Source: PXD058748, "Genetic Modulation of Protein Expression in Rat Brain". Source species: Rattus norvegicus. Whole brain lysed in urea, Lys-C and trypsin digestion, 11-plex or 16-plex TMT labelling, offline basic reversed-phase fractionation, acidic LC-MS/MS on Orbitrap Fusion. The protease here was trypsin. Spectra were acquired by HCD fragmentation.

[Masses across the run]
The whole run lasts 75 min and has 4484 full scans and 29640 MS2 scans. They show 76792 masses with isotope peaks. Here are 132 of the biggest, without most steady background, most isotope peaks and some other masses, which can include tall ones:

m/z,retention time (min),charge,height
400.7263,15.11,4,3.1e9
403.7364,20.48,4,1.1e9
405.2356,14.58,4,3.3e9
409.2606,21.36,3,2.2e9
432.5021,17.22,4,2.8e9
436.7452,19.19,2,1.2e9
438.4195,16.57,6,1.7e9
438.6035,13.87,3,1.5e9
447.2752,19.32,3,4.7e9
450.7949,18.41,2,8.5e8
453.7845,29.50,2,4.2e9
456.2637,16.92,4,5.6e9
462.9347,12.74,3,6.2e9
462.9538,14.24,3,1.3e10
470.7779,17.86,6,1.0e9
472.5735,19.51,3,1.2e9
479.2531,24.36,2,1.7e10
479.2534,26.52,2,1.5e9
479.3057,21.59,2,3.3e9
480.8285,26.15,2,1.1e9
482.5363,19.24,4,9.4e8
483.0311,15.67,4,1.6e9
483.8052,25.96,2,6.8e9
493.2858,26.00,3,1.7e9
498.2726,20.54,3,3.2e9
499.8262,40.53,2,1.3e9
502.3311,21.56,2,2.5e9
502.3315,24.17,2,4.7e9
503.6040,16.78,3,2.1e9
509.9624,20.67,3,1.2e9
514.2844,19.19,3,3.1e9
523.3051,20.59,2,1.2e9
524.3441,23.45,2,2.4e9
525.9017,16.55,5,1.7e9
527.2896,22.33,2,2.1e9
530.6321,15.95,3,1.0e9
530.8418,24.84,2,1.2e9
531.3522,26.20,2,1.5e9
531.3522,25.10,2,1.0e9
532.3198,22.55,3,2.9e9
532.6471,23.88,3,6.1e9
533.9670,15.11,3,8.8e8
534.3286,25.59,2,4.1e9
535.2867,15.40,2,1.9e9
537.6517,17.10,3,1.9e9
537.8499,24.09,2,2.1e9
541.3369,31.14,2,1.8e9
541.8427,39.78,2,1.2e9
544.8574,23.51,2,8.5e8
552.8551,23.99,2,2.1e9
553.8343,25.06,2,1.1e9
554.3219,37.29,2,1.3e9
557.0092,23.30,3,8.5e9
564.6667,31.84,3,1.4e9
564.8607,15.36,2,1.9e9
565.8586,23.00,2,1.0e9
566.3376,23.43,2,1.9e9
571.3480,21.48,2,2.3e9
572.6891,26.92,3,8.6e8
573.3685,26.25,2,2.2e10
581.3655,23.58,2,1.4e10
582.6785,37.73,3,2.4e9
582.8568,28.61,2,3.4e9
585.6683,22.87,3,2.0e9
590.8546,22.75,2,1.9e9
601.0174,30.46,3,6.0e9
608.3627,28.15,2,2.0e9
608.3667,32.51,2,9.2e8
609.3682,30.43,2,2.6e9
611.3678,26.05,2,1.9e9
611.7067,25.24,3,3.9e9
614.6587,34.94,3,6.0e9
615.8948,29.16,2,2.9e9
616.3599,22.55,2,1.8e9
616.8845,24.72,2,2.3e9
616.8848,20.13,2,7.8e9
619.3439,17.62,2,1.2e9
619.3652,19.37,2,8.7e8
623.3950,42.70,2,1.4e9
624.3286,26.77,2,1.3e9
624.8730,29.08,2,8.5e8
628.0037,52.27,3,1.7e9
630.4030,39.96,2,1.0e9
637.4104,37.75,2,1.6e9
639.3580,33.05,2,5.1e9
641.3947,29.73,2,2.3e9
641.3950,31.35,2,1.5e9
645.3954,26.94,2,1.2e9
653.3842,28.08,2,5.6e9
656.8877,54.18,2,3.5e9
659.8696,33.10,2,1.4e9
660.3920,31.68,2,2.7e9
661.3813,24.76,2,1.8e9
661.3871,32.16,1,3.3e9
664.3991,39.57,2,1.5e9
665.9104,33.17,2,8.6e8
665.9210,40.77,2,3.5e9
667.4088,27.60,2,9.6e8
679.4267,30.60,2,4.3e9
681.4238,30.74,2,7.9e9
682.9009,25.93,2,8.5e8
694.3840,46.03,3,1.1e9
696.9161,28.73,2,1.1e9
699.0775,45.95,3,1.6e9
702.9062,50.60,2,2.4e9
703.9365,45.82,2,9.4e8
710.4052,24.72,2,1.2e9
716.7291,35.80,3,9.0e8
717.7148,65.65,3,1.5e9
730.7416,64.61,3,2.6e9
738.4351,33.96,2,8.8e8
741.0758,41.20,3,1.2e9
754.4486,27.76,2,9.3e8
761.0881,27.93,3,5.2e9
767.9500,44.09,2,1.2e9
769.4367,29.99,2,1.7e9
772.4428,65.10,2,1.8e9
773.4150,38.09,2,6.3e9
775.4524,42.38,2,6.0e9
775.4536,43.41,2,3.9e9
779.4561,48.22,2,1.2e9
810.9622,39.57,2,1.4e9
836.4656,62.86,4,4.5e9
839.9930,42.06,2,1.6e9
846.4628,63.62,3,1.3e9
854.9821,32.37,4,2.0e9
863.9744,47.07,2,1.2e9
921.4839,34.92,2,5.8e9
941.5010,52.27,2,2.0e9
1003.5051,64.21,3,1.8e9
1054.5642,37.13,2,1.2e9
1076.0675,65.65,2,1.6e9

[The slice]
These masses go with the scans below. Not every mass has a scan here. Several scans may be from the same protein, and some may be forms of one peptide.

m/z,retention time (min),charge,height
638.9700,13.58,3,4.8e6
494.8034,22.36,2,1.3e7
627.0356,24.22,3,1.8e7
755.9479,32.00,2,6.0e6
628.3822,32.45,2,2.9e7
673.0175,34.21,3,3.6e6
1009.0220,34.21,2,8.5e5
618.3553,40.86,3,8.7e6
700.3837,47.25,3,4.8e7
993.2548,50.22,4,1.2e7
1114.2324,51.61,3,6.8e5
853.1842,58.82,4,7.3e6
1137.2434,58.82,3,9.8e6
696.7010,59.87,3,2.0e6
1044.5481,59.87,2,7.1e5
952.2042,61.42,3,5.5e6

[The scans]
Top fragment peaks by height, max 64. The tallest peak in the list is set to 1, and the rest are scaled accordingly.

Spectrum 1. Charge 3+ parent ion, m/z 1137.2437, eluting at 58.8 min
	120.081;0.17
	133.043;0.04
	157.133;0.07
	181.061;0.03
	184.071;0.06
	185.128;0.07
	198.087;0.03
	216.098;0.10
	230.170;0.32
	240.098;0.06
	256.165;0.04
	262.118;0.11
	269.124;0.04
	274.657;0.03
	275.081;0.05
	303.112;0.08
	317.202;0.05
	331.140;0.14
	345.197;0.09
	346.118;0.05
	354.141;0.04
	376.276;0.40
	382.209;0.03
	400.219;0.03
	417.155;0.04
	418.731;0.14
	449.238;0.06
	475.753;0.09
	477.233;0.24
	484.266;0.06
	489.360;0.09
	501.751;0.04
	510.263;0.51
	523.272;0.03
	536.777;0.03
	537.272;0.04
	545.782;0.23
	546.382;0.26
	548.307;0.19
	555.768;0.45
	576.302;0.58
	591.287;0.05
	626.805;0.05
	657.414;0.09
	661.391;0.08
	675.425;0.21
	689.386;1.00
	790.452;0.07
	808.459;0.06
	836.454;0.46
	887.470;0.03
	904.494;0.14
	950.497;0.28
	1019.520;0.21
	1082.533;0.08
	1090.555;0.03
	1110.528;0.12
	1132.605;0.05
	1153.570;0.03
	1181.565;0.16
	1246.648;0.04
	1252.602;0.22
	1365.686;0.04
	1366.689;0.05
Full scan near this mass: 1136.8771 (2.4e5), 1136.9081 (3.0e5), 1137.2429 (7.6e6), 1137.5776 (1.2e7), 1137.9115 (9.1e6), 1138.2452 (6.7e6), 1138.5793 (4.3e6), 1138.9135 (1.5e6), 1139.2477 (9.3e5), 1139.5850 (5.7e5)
Peptide call: (+229.16)-SC(+57.02)VLFNC(+57.02)AALASQIAAEQNLDNDEGLK(+229.16)
Conf.: 99%
Alternatives: none
From: Programmed cell death 6-interacting protein (Pdcd6ip, Q9QZA2)
Peak identities:
	120.081;0.17 <imm. F>
	133.043;0.04 <imm. C(cam)>
	157.133;0.07 <internal-AL-CO>
	181.061;0.03 <n/a>
	184.071;0.06 <n/a>
	185.128;0.07 <internal-AL>
	198.087;0.03 <internal-SQ-H2O>
	216.098;0.10 <internal-SQ>
	230.170;0.32 <intact tag>
	240.098;0.06 <n/a>
	256.165;0.04 <internal-AAL>
	262.118;0.11 <internal-FN>
	269.124;0.04 <n/a>
	274.657;0.03 <n/a>
	275.081;0.05 <internal-NC(+57.02)>
	303.112;0.08 <internal-C(+57.02)AA>
	317.202;0.05 <b1>
	331.140;0.14 <n/a>
	345.197;0.09 <n/a>
	346.118;0.05 <internal-NC(+57.02)A>
	354.141;0.04 <n/a>
	376.276;0.40 <y1>
	382.209;0.03 <n/a>
	400.219;0.03 <internal-LASQ>
	417.155;0.04 <internal-NC(+57.02)AA>
	418.731;0.14 <n/a>
	449.238;0.06 <a2>
	475.753;0.09 <n/a>
	477.233;0.24 <b2>
	484.266;0.06 <n/a>
	489.360;0.09 <y2>
	501.751;0.04 <y7-NH3++>
	510.263;0.51 <y7++>
	523.272;0.03 <n/a>
	536.777;0.03 <n/a>
	537.272;0.04 <n/a>
	545.782;0.23 <n/a>
	546.382;0.26 <y3>
	548.307;0.19 <a3>
	555.768;0.45 <n/a>
	576.302;0.58 <b3>
	591.287;0.05 <n/a>
	626.805;0.05 <n/a>
	657.414;0.09 <y4-H2O>
	661.391;0.08 <a4>
	675.425;0.21 <y4>
	689.386;1.00 <b4>
	790.452;0.07 <y5>
	808.459;0.06 <a5>
	836.454;0.46 <b5>
	887.470;0.03 <y6-NH3>
	904.494;0.14 <y6>
	950.497;0.28 <b6>
	1019.520;0.21 <y7>
	1082.533;0.08 <a7>
	1090.555;0.03 <n/a>
	1110.528;0.12 <b7>
	1132.605;0.05 <y8>
	1153.570;0.03 <a8>
	1181.565;0.16 <b8>
	1246.648;0.04 <y9>
	1252.602;0.22 <b9>
	1365.686;0.04 <b10>
	1366.689;0.05 <b10 isotope>

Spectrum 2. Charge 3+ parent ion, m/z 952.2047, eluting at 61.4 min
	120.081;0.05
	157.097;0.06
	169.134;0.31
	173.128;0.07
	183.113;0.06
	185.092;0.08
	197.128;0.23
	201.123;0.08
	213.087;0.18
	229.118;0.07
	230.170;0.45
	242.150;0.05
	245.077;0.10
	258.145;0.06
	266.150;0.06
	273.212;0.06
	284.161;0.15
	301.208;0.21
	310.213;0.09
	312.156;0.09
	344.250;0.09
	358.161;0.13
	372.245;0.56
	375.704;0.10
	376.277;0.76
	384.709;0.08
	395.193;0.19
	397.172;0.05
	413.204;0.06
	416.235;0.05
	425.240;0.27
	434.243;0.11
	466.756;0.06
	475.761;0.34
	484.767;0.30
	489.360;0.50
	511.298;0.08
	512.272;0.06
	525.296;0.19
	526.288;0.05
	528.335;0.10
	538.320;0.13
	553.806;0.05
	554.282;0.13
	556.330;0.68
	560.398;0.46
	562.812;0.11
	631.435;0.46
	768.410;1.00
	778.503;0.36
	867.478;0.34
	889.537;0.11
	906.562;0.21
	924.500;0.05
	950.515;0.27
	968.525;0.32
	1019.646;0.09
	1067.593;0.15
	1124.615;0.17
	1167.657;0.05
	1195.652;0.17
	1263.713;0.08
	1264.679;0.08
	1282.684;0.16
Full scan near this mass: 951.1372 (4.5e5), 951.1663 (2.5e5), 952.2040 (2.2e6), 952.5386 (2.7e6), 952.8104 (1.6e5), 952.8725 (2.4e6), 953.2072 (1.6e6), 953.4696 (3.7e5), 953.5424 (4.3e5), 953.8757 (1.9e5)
Peptide call: (+229.16)-AAPSPDVTVGASPVLDEIQFAALK(+229.16)
Conf.: 99%
Alternatives: none
From: Splicing factor, arginine/serine-rich 14 (Predicted) (Sugp2, A6KA71)
Peak identities:
	120.081;0.05 <imm. F>
	157.097;0.06 <internal-VG>
	169.134;0.31 <internal-PV-CO>
	173.128;0.07 <internal-VT-CO>
	183.113;0.06 <internal-VT-H2O>
	185.092;0.08 <internal-PS>
	197.128;0.23 <internal-PV>
	201.123;0.08 <internal-VT>
	213.087;0.18 <internal-PD>
	229.118;0.07 <internal-LD>
	230.170;0.45 <intact tag>
	242.150;0.05 <internal-IQ>
	245.077;0.10 <internal-DE>
	258.145;0.06 <internal-TVG>
	266.150;0.06 <internal-SPV-H2O>
	273.212;0.06 <a1>
	284.161;0.15 <internal-SPV>
	301.208;0.21 <b1>
	310.213;0.09 <internal-PVL>
	312.156;0.09 <internal-PDV>
	344.250;0.09 <a2>
	358.161;0.13 <internal-LDE>
	372.245;0.56 <b2>
	375.704;0.10 <n/a>
	376.277;0.76 <y1>
	384.709;0.08 <n/a>
	395.193;0.19 <n/a>
	397.172;0.05 <internal-PSPD>
	413.204;0.06 <internal-PDVT>
	416.235;0.05 <n/a>
	425.240;0.27 <internal-PVLD>
	434.243;0.11 <n/a>
	466.756;0.06 <n/a>
	475.761;0.34 <n/a>
	484.767;0.30 <n/a>
	489.360;0.50 <y2>
	511.298;0.08 <n/a>
	512.272;0.06 <internal-PDVTV>
	525.296;0.19 <n/a>
	526.288;0.05 <n/a>
	528.335;0.10 <a4>
	538.320;0.13 <b4-H2O>
	553.806;0.05 <n/a>
	554.282;0.13 <internal-PVLDE>
	556.330;0.68 <b4>
	560.398;0.46 <y3>
	562.812;0.11 <n/a>
	631.435;0.46 <y4>
	768.410;1.00 <b6>
	778.503;0.36 <y5>
	867.478;0.34 <b7>
	889.537;0.11 <y6-NH3>
	906.562;0.21 <y6>
	924.500;0.05 <n/a>
	950.515;0.27 <b8-H2O>
	968.525;0.32 <b8>
	1019.646;0.09 <y7>
	1067.593;0.15 <b9>
	1124.615;0.17 <b10>
	1167.657;0.05 <a11>
	1195.652;0.17 <b11>
	1263.713;0.08 <y9>
	1264.679;0.08 <b12-H2O>
	1282.684;0.16 <b12>

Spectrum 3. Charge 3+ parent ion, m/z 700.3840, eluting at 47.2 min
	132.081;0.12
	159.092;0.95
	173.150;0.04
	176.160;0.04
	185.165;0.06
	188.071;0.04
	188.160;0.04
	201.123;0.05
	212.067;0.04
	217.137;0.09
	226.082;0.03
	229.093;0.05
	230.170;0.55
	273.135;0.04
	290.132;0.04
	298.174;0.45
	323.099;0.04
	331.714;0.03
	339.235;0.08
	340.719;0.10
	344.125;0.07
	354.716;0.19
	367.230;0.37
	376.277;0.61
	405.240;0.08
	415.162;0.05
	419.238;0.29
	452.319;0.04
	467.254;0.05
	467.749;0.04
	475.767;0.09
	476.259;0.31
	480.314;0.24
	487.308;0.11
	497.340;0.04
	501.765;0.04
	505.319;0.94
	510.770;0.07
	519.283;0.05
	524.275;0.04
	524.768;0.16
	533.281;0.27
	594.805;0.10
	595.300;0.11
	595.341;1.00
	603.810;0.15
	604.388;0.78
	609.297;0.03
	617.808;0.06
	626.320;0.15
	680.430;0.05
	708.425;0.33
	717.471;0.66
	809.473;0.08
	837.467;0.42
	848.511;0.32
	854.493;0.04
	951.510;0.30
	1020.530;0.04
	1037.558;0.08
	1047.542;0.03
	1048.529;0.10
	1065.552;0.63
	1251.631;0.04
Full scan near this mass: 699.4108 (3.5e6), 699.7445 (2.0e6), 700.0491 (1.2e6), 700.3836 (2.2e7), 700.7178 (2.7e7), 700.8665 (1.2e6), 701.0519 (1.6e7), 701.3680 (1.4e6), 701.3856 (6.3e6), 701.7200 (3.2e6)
Peptide call: (+229.16)-HLDLENNWMLVEK(+229.16)
Conf.: 99%
Alternatives: none
From: Adenosine kinase (Adk, A0A0G2K6X9)
Peak identities:
	132.081;0.12 <n/a>
	159.092;0.95 <imm. W>
	173.150;0.04 <n/a>
	176.160;0.04 <n/a>
	185.165;0.06 <n/a>
	188.071;0.04 <n/a>
	188.160;0.04 <n/a>
	201.123;0.05 <n/a>
	212.067;0.04 <n/a>
	217.137;0.09 <n/a>
	226.082;0.03 <n/a>
	229.093;0.05 <internal-NN>
	230.170;0.55 <intact tag>
	273.135;0.04 <n/a>
	290.132;0.04 <n/a>
	298.174;0.45 <b3++>
	323.099;0.04 <n/a>
	331.714;0.03 <n/a>
	339.235;0.08 <a1>
	340.719;0.10 <n/a>
	344.125;0.07 <n/a>
	354.716;0.19 <b4++>
	367.230;0.37 <b1>
	376.277;0.61 <y1>
	405.240;0.08 <n/a>
	415.162;0.05 <n/a>
	419.238;0.29 <b5++>
	452.319;0.04 <a2>
	467.254;0.05 <b6-H2O++>
	467.749;0.04 <b6-NH3++>
	475.767;0.09 <n/a>
	476.259;0.31 <b6++>
	480.314;0.24 <b2>
	487.308;0.11 <y2-H2O>
	497.340;0.04 <n/a>
	501.765;0.04 <n/a>
	505.319;0.94 <y2>
	510.770;0.07 <n/a>
	519.283;0.05 <n/a>
	524.275;0.04 <b7-H2O++>
	524.768;0.16 <b7-NH3++>
	533.281;0.27 <b7++>
	594.805;0.10 <n/a>
	595.300;0.11 <n/a>
	595.341;1.00 <b3>
	603.810;0.15 <n/a>
	604.388;0.78 <y3>
	609.297;0.03 <n/a>
	617.808;0.06 <b8-NH3++>
	626.320;0.15 <b8++>
	680.430;0.05 <a4>
	708.425;0.33 <b4>
	717.471;0.66 <y4>
	809.473;0.08 <a5>
	837.467;0.42 <b5>
	848.511;0.32 <y5>
	854.493;0.04 <n/a>
	951.510;0.30 <b6>
	1020.530;0.04 <n/a>
	1037.558;0.08 <a7>
	1047.542;0.03 <b7-H2O>
	1048.529;0.10 <b7-NH3>
	1065.552;0.63 <b7>
	1251.631;0.04 <b8>

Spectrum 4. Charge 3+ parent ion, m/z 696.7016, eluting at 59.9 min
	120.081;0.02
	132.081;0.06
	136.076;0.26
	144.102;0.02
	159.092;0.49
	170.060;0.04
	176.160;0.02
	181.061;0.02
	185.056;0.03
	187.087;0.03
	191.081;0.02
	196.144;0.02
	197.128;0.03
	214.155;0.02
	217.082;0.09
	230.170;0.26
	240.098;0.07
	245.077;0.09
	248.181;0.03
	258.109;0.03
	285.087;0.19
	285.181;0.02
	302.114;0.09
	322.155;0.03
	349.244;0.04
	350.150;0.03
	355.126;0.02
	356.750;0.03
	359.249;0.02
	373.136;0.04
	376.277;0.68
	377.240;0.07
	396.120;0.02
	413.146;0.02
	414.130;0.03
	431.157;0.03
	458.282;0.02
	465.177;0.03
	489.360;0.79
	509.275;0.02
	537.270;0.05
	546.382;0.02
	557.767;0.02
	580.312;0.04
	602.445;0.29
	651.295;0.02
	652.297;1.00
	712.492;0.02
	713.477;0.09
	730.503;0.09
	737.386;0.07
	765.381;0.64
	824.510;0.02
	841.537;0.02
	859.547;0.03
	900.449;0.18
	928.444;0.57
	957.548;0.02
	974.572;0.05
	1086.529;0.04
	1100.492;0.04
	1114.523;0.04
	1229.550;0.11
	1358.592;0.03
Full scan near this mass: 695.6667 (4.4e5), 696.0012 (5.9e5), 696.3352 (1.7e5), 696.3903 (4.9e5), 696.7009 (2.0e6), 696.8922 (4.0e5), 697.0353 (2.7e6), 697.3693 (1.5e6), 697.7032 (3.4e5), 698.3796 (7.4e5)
Peptide call: (+229.16)-FC(+57.02)DLYWDEQLLK(+229.16)
Conf.: 99%
Alternatives: none
From: Kinase non-catalytic C-lobe domain-containing protein 1 (Kndc1, D4A8Q2)
Peak identities:
	120.081;0.02 <imm. F>
	132.081;0.06 <n/a>
	136.076;0.26 <imm. Y>
	144.102;0.02 <n/a>
	159.092;0.49 <imm. W>
	170.060;0.04 <n/a>
	176.160;0.02 <n/a>
	181.061;0.02 <n/a>
	185.056;0.03 <n/a>
	187.087;0.03 <n/a>
	191.081;0.02 <n/a>
	196.144;0.02 <n/a>
	197.128;0.03 <n/a>
	214.155;0.02 <n/a>
	217.082;0.09 <internal-DE-CO>
	230.170;0.26 <intact tag>
	240.098;0.07 <internal-EQ-H2O>
	245.077;0.09 <internal-DE>
	248.181;0.03 <n/a>
	258.109;0.03 <internal-EQ>
	285.087;0.19 <n/a>
	285.181;0.02 <n/a>
	302.114;0.09 <internal-WD>
	322.155;0.03 <internal-YW-CO>
	349.244;0.04 <a1>
	350.150;0.03 <internal-YW>
	355.126;0.02 <internal-DEQ-H2O>
	356.750;0.03 <n/a>
	359.249;0.02 <y1-NH3>
	373.136;0.04 <internal-DEQ>
	376.277;0.68 <y1>
	377.240;0.07 <b1>
	396.120;0.02 <n/a>
	413.146;0.02 <internal-WDE-H2O>
	414.130;0.03 <n/a>
	431.157;0.03 <internal-WDE>
	458.282;0.02 <n/a>
	465.177;0.03 <internal-YWD>
	489.360;0.79 <y2>
	509.275;0.02 <a2>
	537.270;0.05 <b2>
	546.382;0.02 <n/a>
	557.767;0.02 <n/a>
	580.312;0.04 <n/a>
	602.445;0.29 <y3>
	651.295;0.02 <n/a>
	652.297;1.00 <b3>
	712.492;0.02 <y4-H2O>
	713.477;0.09 <y4-NH3>
	730.503;0.09 <y4>
	737.386;0.07 <a4>
	765.381;0.64 <b4>
	824.510;0.02 <n/a>
	841.537;0.02 <y5-H2O>
	859.547;0.03 <y5>
	900.449;0.18 <a5>
	928.444;0.57 <b5>
	957.548;0.02 <y6-NH3>
	974.572;0.05 <y6>
	1086.529;0.04 <a6>
	1100.492;0.04 <n/a>
	1114.523;0.04 <b6>
	1229.550;0.11 <b7>
	1358.592;0.03 <b8>

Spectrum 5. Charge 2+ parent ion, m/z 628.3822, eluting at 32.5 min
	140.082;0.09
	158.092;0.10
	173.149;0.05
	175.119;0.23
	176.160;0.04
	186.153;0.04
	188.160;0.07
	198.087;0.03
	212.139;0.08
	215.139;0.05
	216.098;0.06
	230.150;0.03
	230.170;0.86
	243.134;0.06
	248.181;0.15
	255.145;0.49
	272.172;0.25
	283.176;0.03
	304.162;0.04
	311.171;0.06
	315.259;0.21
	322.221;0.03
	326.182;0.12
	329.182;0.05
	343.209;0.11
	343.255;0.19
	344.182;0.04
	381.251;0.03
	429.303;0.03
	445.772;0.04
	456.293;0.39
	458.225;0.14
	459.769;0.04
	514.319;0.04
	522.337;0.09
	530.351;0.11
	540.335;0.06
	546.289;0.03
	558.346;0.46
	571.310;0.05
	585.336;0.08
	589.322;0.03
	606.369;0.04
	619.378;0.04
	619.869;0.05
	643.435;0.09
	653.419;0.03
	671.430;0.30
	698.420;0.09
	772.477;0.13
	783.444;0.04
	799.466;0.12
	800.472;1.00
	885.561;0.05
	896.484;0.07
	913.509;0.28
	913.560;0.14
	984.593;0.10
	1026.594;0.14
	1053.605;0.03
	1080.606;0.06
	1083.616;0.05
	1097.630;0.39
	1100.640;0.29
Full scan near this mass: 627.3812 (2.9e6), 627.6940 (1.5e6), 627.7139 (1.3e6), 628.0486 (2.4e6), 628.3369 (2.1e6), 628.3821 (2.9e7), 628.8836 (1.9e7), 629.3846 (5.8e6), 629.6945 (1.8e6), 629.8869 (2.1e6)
Peptide call: (+229.16)-INTIEIAPR
Conf.: 99%
Alternatives: none
From: Large ribosomal subunit protein bL21m (Mrpl21, A0A8I5ZYV7)
Peak identities:
	140.082;0.09 <n/a>
	158.092;0.10 <y1-NH3>
	173.149;0.05 <n/a>
	175.119;0.23 <y1>
	176.160;0.04 <n/a>
	186.153;0.04 <n/a>
	188.160;0.07 <n/a>
	198.087;0.03 <internal-NT-H2O>
	212.139;0.08 <n/a>
	215.139;0.05 <internal-TI>
	216.098;0.06 <internal-NT>
	230.150;0.03 <n/a>
	230.170;0.86 <intact tag>
	243.134;0.06 <internal-IE>
	248.181;0.15 <n/a>
	255.145;0.49 <y2-NH3>
	272.172;0.25 <y2>
	283.176;0.03 <n/a>
	304.162;0.04 <n/a>
	311.171;0.06 <internal-NTI-H2O>
	315.259;0.21 <a1>
	322.221;0.03 <n/a>
	326.182;0.12 <y3-NH3>
	329.182;0.05 <internal-NTI>
	343.209;0.11 <y3>
	343.255;0.19 <b1>
	344.182;0.04 <internal-TIE>
	381.251;0.03 <n/a>
	429.303;0.03 <a2>
	445.772;0.04 <n/a>
	456.293;0.39 <y4>
	458.225;0.14 <internal-NTIE>
	459.769;0.04 <n/a>
	514.319;0.04 <n/a>
	522.337;0.09 <n/a>
	530.351;0.11 <a3>
	540.335;0.06 <b3-H2O>
	546.289;0.03 <n/a>
	558.346;0.46 <b3>
	571.310;0.05 <n/a>
	585.336;0.08 <y5>
	589.322;0.03 <n/a>
	606.369;0.04 <n/a>
	619.378;0.04 <precursor-H2O++>
	619.869;0.05 <precursor-NH3++>
	643.435;0.09 <a4>
	653.419;0.03 <b4-H2O>
	671.430;0.30 <b4>
	698.420;0.09 <y6>
	772.477;0.13 <a5>
	783.444;0.04 <b5-NH3>
	799.466;0.12 <y7>
	800.472;1.00 <b5>
	885.561;0.05 <a6>
	896.484;0.07 <y8-NH3>
	913.509;0.28 <y8>
	913.560;0.14 <b6>
	984.593;0.10 <b7>
	1026.594;0.14 <n/a>
	1053.605;0.03 <n/a>
	1080.606;0.06 <n/a>
	1083.616;0.05 <n/a>
	1097.630;0.39 <n/a>
	1100.640;0.29 <n/a>

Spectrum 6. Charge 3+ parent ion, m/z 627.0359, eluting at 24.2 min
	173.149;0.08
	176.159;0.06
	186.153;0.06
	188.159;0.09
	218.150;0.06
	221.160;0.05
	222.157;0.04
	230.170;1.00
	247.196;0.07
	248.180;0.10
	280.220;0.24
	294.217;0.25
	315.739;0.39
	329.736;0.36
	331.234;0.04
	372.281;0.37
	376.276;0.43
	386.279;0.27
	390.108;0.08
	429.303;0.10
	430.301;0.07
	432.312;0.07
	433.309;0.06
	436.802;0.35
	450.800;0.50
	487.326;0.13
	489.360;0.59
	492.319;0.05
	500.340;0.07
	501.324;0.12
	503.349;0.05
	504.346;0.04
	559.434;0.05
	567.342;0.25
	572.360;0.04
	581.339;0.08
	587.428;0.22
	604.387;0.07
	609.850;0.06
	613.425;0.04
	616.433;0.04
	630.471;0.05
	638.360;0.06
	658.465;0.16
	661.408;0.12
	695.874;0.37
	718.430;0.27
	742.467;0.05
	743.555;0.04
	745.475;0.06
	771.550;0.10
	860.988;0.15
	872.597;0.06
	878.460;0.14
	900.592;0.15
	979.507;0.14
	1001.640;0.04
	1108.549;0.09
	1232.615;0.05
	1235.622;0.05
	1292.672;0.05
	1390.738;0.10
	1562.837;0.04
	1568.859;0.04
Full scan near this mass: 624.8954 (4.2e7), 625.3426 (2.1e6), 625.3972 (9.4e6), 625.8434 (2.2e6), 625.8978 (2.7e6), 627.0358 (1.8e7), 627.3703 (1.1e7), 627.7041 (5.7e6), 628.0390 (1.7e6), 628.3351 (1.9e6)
Peptide call: (+229.16)-K(+229.16)ALETC(+57.02)GGDLK(+229.16)
Conf.: 99%
Alternatives: none
From: Elongation factor Ts, mitochondrial (Tsfm, Q9QYU2)
Peak identities:
	173.149;0.08 <n/a>
	176.159;0.06 <n/a>
	186.153;0.06 <n/a>
	188.159;0.09 <n/a>
	218.150;0.06 <n/a>
	221.160;0.05 <n/a>
	222.157;0.04 <n/a>
	230.170;1.00 <intact tag>
	247.196;0.07 <n/a>
	248.180;0.10 <n/a>
	280.220;0.24 <n/a>
	294.217;0.25 <b1++>
	315.739;0.39 <n/a>
	329.736;0.36 <b2++>
	331.234;0.04 <n/a>
	372.281;0.37 <n/a>
	376.276;0.43 <y1>
	386.279;0.27 <b3++>
	390.108;0.08 <internal-C(+57.02)GGD>
	429.303;0.10 <n/a>
	430.301;0.07 <n/a>
	432.312;0.07 <n/a>
	433.309;0.06 <n/a>
	436.802;0.35 <n/a>
	450.800;0.50 <b4++>
	487.326;0.13 <n/a>
	489.360;0.59 <y2>
	492.319;0.05 <b5-H2O++>
	500.340;0.07 <n/a>
	501.324;0.12 <b5++>
	503.349;0.05 <n/a>
	504.346;0.04 <n/a>
	559.434;0.05 <a1>
	567.342;0.25 <n/a>
	572.360;0.04 <n/a>
	581.339;0.08 <b6++>
	587.428;0.22 <b1>
	604.387;0.07 <y3>
	609.850;0.06 <b7++>
	613.425;0.04 <n/a>
	616.433;0.04 <n/a>
	630.471;0.05 <a2>
	638.360;0.06 <b8++>
	658.465;0.16 <b2>
	661.408;0.12 <y4>
	695.874;0.37 <b9++>
	718.430;0.27 <y5>
	742.467;0.05 <n/a>
	743.555;0.04 <a3>
	745.475;0.06 <n/a>
	771.550;0.10 <b3>
	860.988;0.15 <n/a>
	872.597;0.06 <a4>
	878.460;0.14 <y6>
	900.592;0.15 <b4>
	979.507;0.14 <y7>
	1001.640;0.04 <b5>
	1108.549;0.09 <y8>
	1232.615;0.05 <n/a>
	1235.622;0.05 <n/a>
	1292.672;0.05 <y10>
	1390.738;0.10 <b9>
	1562.837;0.04 <n/a>
	1568.859;0.04 <n/a>

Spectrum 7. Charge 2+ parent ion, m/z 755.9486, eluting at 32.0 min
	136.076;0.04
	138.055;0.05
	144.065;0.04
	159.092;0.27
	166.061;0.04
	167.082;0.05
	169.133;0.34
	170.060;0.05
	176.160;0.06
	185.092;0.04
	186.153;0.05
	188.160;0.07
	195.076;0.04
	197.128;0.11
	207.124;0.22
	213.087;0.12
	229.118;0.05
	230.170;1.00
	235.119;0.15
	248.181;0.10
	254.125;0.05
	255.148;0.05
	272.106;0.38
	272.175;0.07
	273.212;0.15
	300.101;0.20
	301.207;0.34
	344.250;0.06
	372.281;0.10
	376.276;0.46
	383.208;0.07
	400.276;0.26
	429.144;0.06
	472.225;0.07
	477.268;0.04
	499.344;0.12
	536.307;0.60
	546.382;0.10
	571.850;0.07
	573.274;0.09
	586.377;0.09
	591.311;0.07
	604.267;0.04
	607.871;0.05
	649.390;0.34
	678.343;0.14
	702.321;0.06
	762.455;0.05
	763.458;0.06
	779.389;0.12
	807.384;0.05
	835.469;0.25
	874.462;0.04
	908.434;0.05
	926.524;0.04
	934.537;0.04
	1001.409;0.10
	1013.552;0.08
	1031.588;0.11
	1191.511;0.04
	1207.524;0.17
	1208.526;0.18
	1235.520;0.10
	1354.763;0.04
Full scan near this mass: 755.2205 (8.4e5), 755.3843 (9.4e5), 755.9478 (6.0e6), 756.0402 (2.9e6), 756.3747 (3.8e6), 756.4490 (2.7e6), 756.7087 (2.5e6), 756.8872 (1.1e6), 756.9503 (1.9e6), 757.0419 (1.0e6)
Peptide call: (+229.16)-AVVSYSEGLK(+229.16)
Conf.: 99%
Alternatives: none
From: Tetratricopeptide repeat domain 4 (Ttc4, A0ABK0LB98)
Peak identities:
	136.076;0.04 <imm. Y>
	138.055;0.05 <n/a>
	144.065;0.04 <n/a>
	159.092;0.27 <n/a>
	166.061;0.04 <n/a>
	167.082;0.05 <n/a>
	169.133;0.34 <n/a>
	170.060;0.05 <n/a>
	176.160;0.06 <n/a>
	185.092;0.04 <n/a>
	186.153;0.05 <n/a>
	188.160;0.07 <n/a>
	195.076;0.04 <n/a>
	197.128;0.11 <n/a>
	207.124;0.22 <n/a>
	213.087;0.12 <n/a>
	229.118;0.05 <n/a>
	230.170;1.00 <intact tag>
	235.119;0.15 <n/a>
	248.181;0.10 <n/a>
	254.125;0.05 <n/a>
	255.148;0.05 <n/a>
	272.106;0.38 <n/a>
	272.175;0.07 <n/a>
	273.212;0.15 <a1>
	300.101;0.20 <n/a>
	301.207;0.34 <b1>
	344.250;0.06 <n/a>
	372.281;0.10 <a2>
	376.276;0.46 <y1>
	383.208;0.07 <n/a>
	400.276;0.26 <b2>
	429.144;0.06 <n/a>
	472.225;0.07 <n/a>
	477.268;0.04 <n/a>
	499.344;0.12 <b3>
	536.307;0.60 <n/a>
	546.382;0.10 <y3>
	571.850;0.07 <n/a>
	573.274;0.09 <n/a>
	586.377;0.09 <b4>
	591.311;0.07 <n/a>
	604.267;0.04 <n/a>
	607.871;0.05 <n/a>
	649.390;0.34 <n/a>
	678.343;0.14 <n/a>
	702.321;0.06 <n/a>
	762.455;0.05 <y5>
	763.458;0.06 <n/a>
	779.389;0.12 <n/a>
	807.384;0.05 <n/a>
	835.469;0.25 <n/a>
	874.462;0.04 <n/a>
	908.434;0.05 <n/a>
	926.524;0.04 <n/a>
	934.537;0.04 <n/a>
	1001.409;0.10 <n/a>
	1013.552;0.08 <n/a>
	1031.588;0.11 <n/a>
	1191.511;0.04 <n/a>
	1207.524;0.17 <n/a>
	1208.526;0.18 <n/a>
	1235.520;0.10 <n/a>
	1354.763;0.04 <n/a>

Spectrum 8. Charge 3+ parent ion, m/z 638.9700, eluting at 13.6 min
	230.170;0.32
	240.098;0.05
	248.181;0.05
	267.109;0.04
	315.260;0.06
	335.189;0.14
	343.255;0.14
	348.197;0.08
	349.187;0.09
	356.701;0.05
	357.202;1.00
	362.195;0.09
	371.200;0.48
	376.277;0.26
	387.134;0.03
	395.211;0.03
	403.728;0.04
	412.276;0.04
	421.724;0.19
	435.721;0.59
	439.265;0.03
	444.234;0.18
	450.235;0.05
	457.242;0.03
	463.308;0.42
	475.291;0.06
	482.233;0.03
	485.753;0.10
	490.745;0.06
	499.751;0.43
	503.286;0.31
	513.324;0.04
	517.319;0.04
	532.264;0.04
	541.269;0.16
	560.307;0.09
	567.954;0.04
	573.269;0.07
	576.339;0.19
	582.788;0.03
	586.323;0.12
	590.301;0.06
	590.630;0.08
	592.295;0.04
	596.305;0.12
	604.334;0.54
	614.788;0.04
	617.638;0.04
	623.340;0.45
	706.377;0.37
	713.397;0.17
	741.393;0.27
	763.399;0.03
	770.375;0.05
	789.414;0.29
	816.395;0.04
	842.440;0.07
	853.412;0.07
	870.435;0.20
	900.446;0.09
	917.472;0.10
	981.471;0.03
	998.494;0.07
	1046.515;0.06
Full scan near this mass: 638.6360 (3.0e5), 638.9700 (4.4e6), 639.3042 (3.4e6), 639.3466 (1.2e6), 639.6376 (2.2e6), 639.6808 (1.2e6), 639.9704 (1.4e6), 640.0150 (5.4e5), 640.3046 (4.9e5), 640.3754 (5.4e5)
Peptide call: (+229.16)-LC(+57.02)THEQM(+15.99)M(+15.99)C(+57.02)SK(+229.16)
Conf.: 99%
Alternatives: none
From: Cochlin (Coch, A0ABK0LJ20)
Peak identities:
	230.170;0.32 <intact tag>
	240.098;0.05 <n/a>
	248.181;0.05 <n/a>
	267.109;0.04 <internal-HE>
	315.260;0.06 <a1>
	335.189;0.14 <n/a>
	343.255;0.14 <b1>
	348.197;0.08 <n/a>
	349.187;0.09 <n/a>
	356.701;0.05 <n/a>
	357.202;1.00 <n/a>
	362.195;0.09 <b4-H2O++>
	371.200;0.48 <b4++>
	376.277;0.26 <y1>
	387.134;0.03 <n/a>
	395.211;0.03 <n/a>
	403.728;0.04 <n/a>
	412.276;0.04 <n/a>
	421.724;0.19 <n/a>
	435.721;0.59 <b5++>
	439.265;0.03 <n/a>
	444.234;0.18 <n/a>
	450.235;0.05 <n/a>
	457.242;0.03 <n/a>
	463.308;0.42 <y2>
	475.291;0.06 <a2>
	482.233;0.03 <n/a>
	485.753;0.10 <n/a>
	490.745;0.06 <b6-H2O++>
	499.751;0.43 <b6++>
	503.286;0.31 <b2>
	513.324;0.04 <n/a>
	517.319;0.04 <n/a>
	532.264;0.04 <n/a>
	541.269;0.16 <n/a>
	560.307;0.09 <n/a>
	567.954;0.04 <n/a>
	573.269;0.07 <b7++>
	576.339;0.19 <a3>
	582.788;0.03 <n/a>
	586.323;0.12 <b3-H2O>
	590.301;0.06 <n/a>
	590.630;0.08 <n/a>
	592.295;0.04 <n/a>
	596.305;0.12 <n/a>
	604.334;0.54 <b3>
	614.788;0.04 <n/a>
	617.638;0.04 <precursor-CH4SO+++>
	623.340;0.45 <y3>
	706.377;0.37 <y4-CH4SO>
	713.397;0.17 <a4>
	741.393;0.27 <b4>
	763.399;0.03 <n/a>
	770.375;0.05 <y4>
	789.414;0.29 <n/a>
	816.395;0.04 <n/a>
	842.440;0.07 <a5>
	853.412;0.07 <y5-CH4SO>
	870.435;0.20 <b5>
	900.446;0.09 <n/a>
	917.472;0.10 <n/a>
	981.471;0.03 <b6-NH3>
	998.494;0.07 <b6>
	1046.515;0.06 <n/a>

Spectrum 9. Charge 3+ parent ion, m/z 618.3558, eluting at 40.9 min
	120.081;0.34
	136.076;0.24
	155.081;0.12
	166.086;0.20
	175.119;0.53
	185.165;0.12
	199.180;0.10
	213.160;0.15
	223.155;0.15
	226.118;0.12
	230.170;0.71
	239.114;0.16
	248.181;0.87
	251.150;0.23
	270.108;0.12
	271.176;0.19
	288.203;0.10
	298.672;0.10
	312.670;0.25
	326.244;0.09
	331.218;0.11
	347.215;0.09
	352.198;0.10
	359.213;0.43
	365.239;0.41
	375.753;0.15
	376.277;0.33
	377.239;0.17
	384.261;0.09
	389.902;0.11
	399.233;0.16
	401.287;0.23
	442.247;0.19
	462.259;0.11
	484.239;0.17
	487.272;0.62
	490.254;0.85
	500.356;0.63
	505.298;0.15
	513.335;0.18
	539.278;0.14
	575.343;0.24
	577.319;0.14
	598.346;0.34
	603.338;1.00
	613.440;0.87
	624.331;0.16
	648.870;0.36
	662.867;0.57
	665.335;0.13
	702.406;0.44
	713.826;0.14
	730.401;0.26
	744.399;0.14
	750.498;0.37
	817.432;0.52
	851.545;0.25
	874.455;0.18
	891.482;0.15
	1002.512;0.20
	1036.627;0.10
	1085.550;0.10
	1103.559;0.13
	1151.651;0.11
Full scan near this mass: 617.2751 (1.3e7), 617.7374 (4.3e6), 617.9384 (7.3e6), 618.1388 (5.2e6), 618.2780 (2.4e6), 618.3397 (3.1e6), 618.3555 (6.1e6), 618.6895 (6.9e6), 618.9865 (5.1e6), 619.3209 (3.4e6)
Peptide call: (+229.16)-EMLVDGQTHLVLIR
Conf.: 99%
Alternatives: none
From: Arf-GAP with GTPase, ANK repeat and PH domain-containing protein 2 (Agap2, Q8CGU4)
Peak identities:
	120.081;0.34 <n/a>
	136.076;0.24 <n/a>
	155.081;0.12 <n/a>
	166.086;0.20 <n/a>
	175.119;0.53 <y1>
	185.165;0.12 <internal-LV-CO>
	199.180;0.10 <n/a>
	213.160;0.15 <internal-LV>
	223.155;0.15 <internal-HL-CO>
	226.118;0.12 <n/a>
	230.170;0.71 <intact tag>
	239.114;0.16 <internal-TH>
	248.181;0.87 <n/a>
	251.150;0.23 <internal-HL>
	270.108;0.12 <n/a>
	271.176;0.19 <y2-NH3>
	288.203;0.10 <y2>
	298.672;0.10 <n/a>
	312.670;0.25 <n/a>
	326.244;0.09 <internal-LVL>
	331.218;0.11 <a1>
	347.215;0.09 <n/a>
	352.198;0.10 <internal-THL>
	359.213;0.43 <b1>
	365.239;0.41 <n/a>
	375.753;0.15 <y6++>
	376.277;0.33 <n/a>
	377.239;0.17 <n/a>
	384.261;0.09 <y3-NH3>
	389.902;0.11 <n/a>
	399.233;0.16 <n/a>
	401.287;0.23 <y3>
	442.247;0.19 <n/a>
	462.259;0.11 <a2>
	484.239;0.17 <n/a>
	487.272;0.62 <n/a>
	490.254;0.85 <b2>
	500.356;0.63 <y4>
	505.298;0.15 <n/a>
	513.335;0.18 <n/a>
	539.278;0.14 <n/a>
	575.343;0.24 <a3>
	577.319;0.14 <n/a>
	598.346;0.34 <n/a>
	603.338;1.00 <b3>
	613.440;0.87 <y5>
	624.331;0.16 <n/a>
	648.870;0.36 <n/a>
	662.867;0.57 <n/a>
	665.335;0.13 <n/a>
	702.406;0.44 <b4>
	713.826;0.14 <n/a>
	730.401;0.26 <n/a>
	744.399;0.14 <n/a>
	750.498;0.37 <y6>
	817.432;0.52 <b5>
	851.545;0.25 <y7>
	874.455;0.18 <b6>
	891.482;0.15 <n/a>
	1002.512;0.20 <b7>
	1036.627;0.10 <y9>
	1085.550;0.10 <b8-H2O>
	1103.559;0.13 <b8>
	1151.651;0.11 <y10>

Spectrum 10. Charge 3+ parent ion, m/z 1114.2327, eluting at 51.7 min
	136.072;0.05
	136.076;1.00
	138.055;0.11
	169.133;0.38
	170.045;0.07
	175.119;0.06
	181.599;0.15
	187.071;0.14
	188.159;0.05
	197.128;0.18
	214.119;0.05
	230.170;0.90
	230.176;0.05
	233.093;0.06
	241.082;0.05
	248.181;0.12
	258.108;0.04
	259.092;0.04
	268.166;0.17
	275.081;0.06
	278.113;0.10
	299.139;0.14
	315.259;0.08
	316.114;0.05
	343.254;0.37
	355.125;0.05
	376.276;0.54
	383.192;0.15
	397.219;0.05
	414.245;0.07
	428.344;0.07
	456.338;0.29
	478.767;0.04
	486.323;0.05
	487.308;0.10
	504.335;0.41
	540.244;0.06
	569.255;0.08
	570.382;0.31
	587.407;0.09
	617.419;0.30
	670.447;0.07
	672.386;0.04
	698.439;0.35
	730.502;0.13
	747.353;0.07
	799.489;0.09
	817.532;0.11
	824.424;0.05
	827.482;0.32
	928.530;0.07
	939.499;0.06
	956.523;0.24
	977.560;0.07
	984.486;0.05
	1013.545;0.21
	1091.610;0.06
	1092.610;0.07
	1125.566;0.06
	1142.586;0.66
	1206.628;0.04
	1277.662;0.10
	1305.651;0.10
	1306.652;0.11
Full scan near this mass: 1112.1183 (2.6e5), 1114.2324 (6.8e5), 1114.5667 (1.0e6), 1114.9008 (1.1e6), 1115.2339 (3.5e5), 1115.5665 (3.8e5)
Peptide call: (+229.16)-LLNQEEGEYYNVPVADADNC(+57.02)SLLQK(+229.16)
Conf.: 99%
Alternatives: none
From: Protein kinase C gamma type (Prkcg, P63319)
Peak identities:
	136.072;0.05 <n/a>
	136.076;1.00 <imm. Y>
	138.055;0.11 <n/a>
	169.133;0.38 <internal-VP-CO>
	170.045;0.07 <n/a>
	175.119;0.06 <n/a>
	181.599;0.15 <n/a>
	187.071;0.14 <internal-EG>
	188.159;0.05 <n/a>
	197.128;0.18 <internal-VP>
	214.119;0.05 <internal-NV>
	230.170;0.90 <intact tag>
	230.176;0.05 <n/a>
	233.093;0.06 <n/a>
	241.082;0.05 <internal-EE-H2O>
	248.181;0.12 <n/a>
	258.108;0.04 <internal-QE>
	259.092;0.04 <internal-EE>
	268.166;0.17 <internal-PVA>
	275.081;0.06 <internal-NC(+57.02)>
	278.113;0.10 <internal-YN>
	299.139;0.14 <n/a>
	315.259;0.08 <a1>
	316.114;0.05 <internal-EEG>
	343.254;0.37 <b1>
	355.125;0.05 <n/a>
	376.276;0.54 <y1>
	383.192;0.15 <internal-PVAD>
	397.219;0.05 <n/a>
	414.245;0.07 <n/a>
	428.344;0.07 <a2>
	456.338;0.29 <b2>
	478.767;0.04 <n/a>
	486.323;0.05 <y2-H2O>
	487.308;0.10 <y2-NH3>
	504.335;0.41 <y2>
	540.244;0.06 <internal-YYNV>
	569.255;0.08 <internal-PVADAD>
	570.382;0.31 <b3>
	587.407;0.09 <n/a>
	617.419;0.30 <y3>
	670.447;0.07 <a4>
	672.386;0.04 <n/a>
	698.439;0.35 <b4>
	730.502;0.13 <y4>
	747.353;0.07 <n/a>
	799.489;0.09 <a5>
	817.532;0.11 <y5>
	824.424;0.05 <n/a>
	827.482;0.32 <b5>
	928.530;0.07 <a6>
	939.499;0.06 <b6-NH3>
	956.523;0.24 <b6>
	977.560;0.07 <y6>
	984.486;0.05 <n/a>
	1013.545;0.21 <b7>
	1091.610;0.06 <y7>
	1092.610;0.07 <y7 isotope>
	1125.566;0.06 <b8-NH3>
	1142.586;0.66 <b8>
	1206.628;0.04 <y8>
	1277.662;0.10 <y9>
	1305.651;0.10 <b9>
	1306.652;0.11 <b9 isotope>

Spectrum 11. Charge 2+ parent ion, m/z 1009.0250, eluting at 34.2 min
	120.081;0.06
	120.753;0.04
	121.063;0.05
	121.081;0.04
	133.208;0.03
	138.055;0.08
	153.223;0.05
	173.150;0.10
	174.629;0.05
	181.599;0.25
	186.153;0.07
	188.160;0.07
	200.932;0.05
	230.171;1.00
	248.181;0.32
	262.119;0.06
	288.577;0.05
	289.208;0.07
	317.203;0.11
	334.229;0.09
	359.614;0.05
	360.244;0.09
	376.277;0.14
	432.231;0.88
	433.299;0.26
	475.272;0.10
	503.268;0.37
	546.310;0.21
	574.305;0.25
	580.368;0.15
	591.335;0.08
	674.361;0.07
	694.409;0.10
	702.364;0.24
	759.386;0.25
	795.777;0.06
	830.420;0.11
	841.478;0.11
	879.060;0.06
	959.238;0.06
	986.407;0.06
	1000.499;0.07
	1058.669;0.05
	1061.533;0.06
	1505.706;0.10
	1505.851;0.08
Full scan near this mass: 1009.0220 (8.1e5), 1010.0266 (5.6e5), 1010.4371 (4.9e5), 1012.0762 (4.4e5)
Peptide call: (+229.16)-SDAAQGATSASFNFGK(+229.16)
Conf.: 99%
Alternatives: none
From: Nuclear pore complex protein Nup50 (Nup50, O08587)
Peak identities:
	120.081;0.06 <imm. F>
	120.753;0.04 <n/a>
	121.063;0.05 <n/a>
	121.081;0.04 <n/a>
	133.208;0.03 <n/a>
	138.055;0.08 <n/a>
	153.223;0.05 <n/a>
	173.150;0.10 <n/a>
	174.629;0.05 <n/a>
	181.599;0.25 <n/a>
	186.153;0.07 <n/a>
	188.160;0.07 <n/a>
	200.932;0.05 <n/a>
	230.171;1.00 <intact tag>
	248.181;0.32 <n/a>
	262.119;0.06 <internal-FN>
	288.577;0.05 <n/a>
	289.208;0.07 <a1>
	317.203;0.11 <b1>
	334.229;0.09 <n/a>
	359.614;0.05 <n/a>
	360.244;0.09 <n/a>
	376.277;0.14 <y1>
	432.231;0.88 <b2>
	433.299;0.26 <y2>
	475.272;0.10 <a3>
	503.268;0.37 <b3>
	546.310;0.21 <a4>
	574.305;0.25 <b4>
	580.368;0.15 <y3>
	591.335;0.08 <n/a>
	674.361;0.07 <n/a>
	694.409;0.10 <y4>
	702.364;0.24 <b5>
	759.386;0.25 <b6>
	795.777;0.06 <n/a>
	830.420;0.11 <b7>
	841.478;0.11 <y5>
	879.060;0.06 <n/a>
	959.238;0.06 <n/a>
	986.407;0.06 <n/a>
	1000.499;0.07 <n/a>
	1058.669;0.05 <n/a>
	1061.533;0.06 <n/a>
	1505.706;0.10 <n/a>
	1505.851;0.08 <n/a>

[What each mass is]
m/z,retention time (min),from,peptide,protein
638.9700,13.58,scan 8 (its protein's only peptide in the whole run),(+229.16)-LC(+57.02)THEQM(+15.99)M(+15.99)C(+57.02)SK(+229.16),Coch (rests on one peptide)
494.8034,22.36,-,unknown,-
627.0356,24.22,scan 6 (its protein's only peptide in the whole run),(+229.16)-K(+229.16)ALETC(+57.02)GGDLK(+229.16),Tsfm (rests on one peptide)
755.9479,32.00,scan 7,(+229.16)-AVVSYSEGLK(+229.16),Ttc4
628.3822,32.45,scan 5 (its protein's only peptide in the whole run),(+229.16)-INTIEIAPR,Mrpl21 (rests on one peptide)
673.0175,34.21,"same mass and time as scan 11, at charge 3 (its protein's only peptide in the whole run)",(+229.16)-SDAAQGATSASFNFGK(+229.16),Nup50 (rests on one peptide)
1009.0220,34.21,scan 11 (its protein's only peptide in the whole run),(+229.16)-SDAAQGATSASFNFGK(+229.16),Nup50 (rests on one peptide)
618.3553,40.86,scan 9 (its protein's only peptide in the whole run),(+229.16)-EMLVDGQTHLVLIR,Agap2 (rests on one peptide)
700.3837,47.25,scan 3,(+229.16)-HLDLENNWMLVEK(+229.16),Adk
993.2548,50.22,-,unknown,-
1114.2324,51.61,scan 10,(+229.16)-LLNQEEGEYYNVPVADADNC(+57.02)SLLQK(+229.16),Prkcg
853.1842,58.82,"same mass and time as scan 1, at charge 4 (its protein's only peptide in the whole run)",(+229.16)-SC(+57.02)VLFNC(+57.02)AALASQIAAEQNLDNDEGLK(+229.16),Pdcd6ip (rests on one peptide)
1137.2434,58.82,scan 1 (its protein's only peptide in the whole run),(+229.16)-SC(+57.02)VLFNC(+57.02)AALASQIAAEQNLDNDEGLK(+229.16),Pdcd6ip (rests on one peptide)
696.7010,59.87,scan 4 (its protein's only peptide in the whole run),(+229.16)-FC(+57.02)DLYWDEQLLK(+229.16),Kndc1 (rests on one peptide)
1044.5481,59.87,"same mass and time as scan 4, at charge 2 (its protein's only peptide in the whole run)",(+229.16)-FC(+57.02)DLYWDEQLLK(+229.16),Kndc1 (rests on one peptide)
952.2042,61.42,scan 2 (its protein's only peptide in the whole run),(+229.16)-AAPSPDVTVGASPVLDEIQFAALK(+229.16),Sugp2 (rests on one peptide)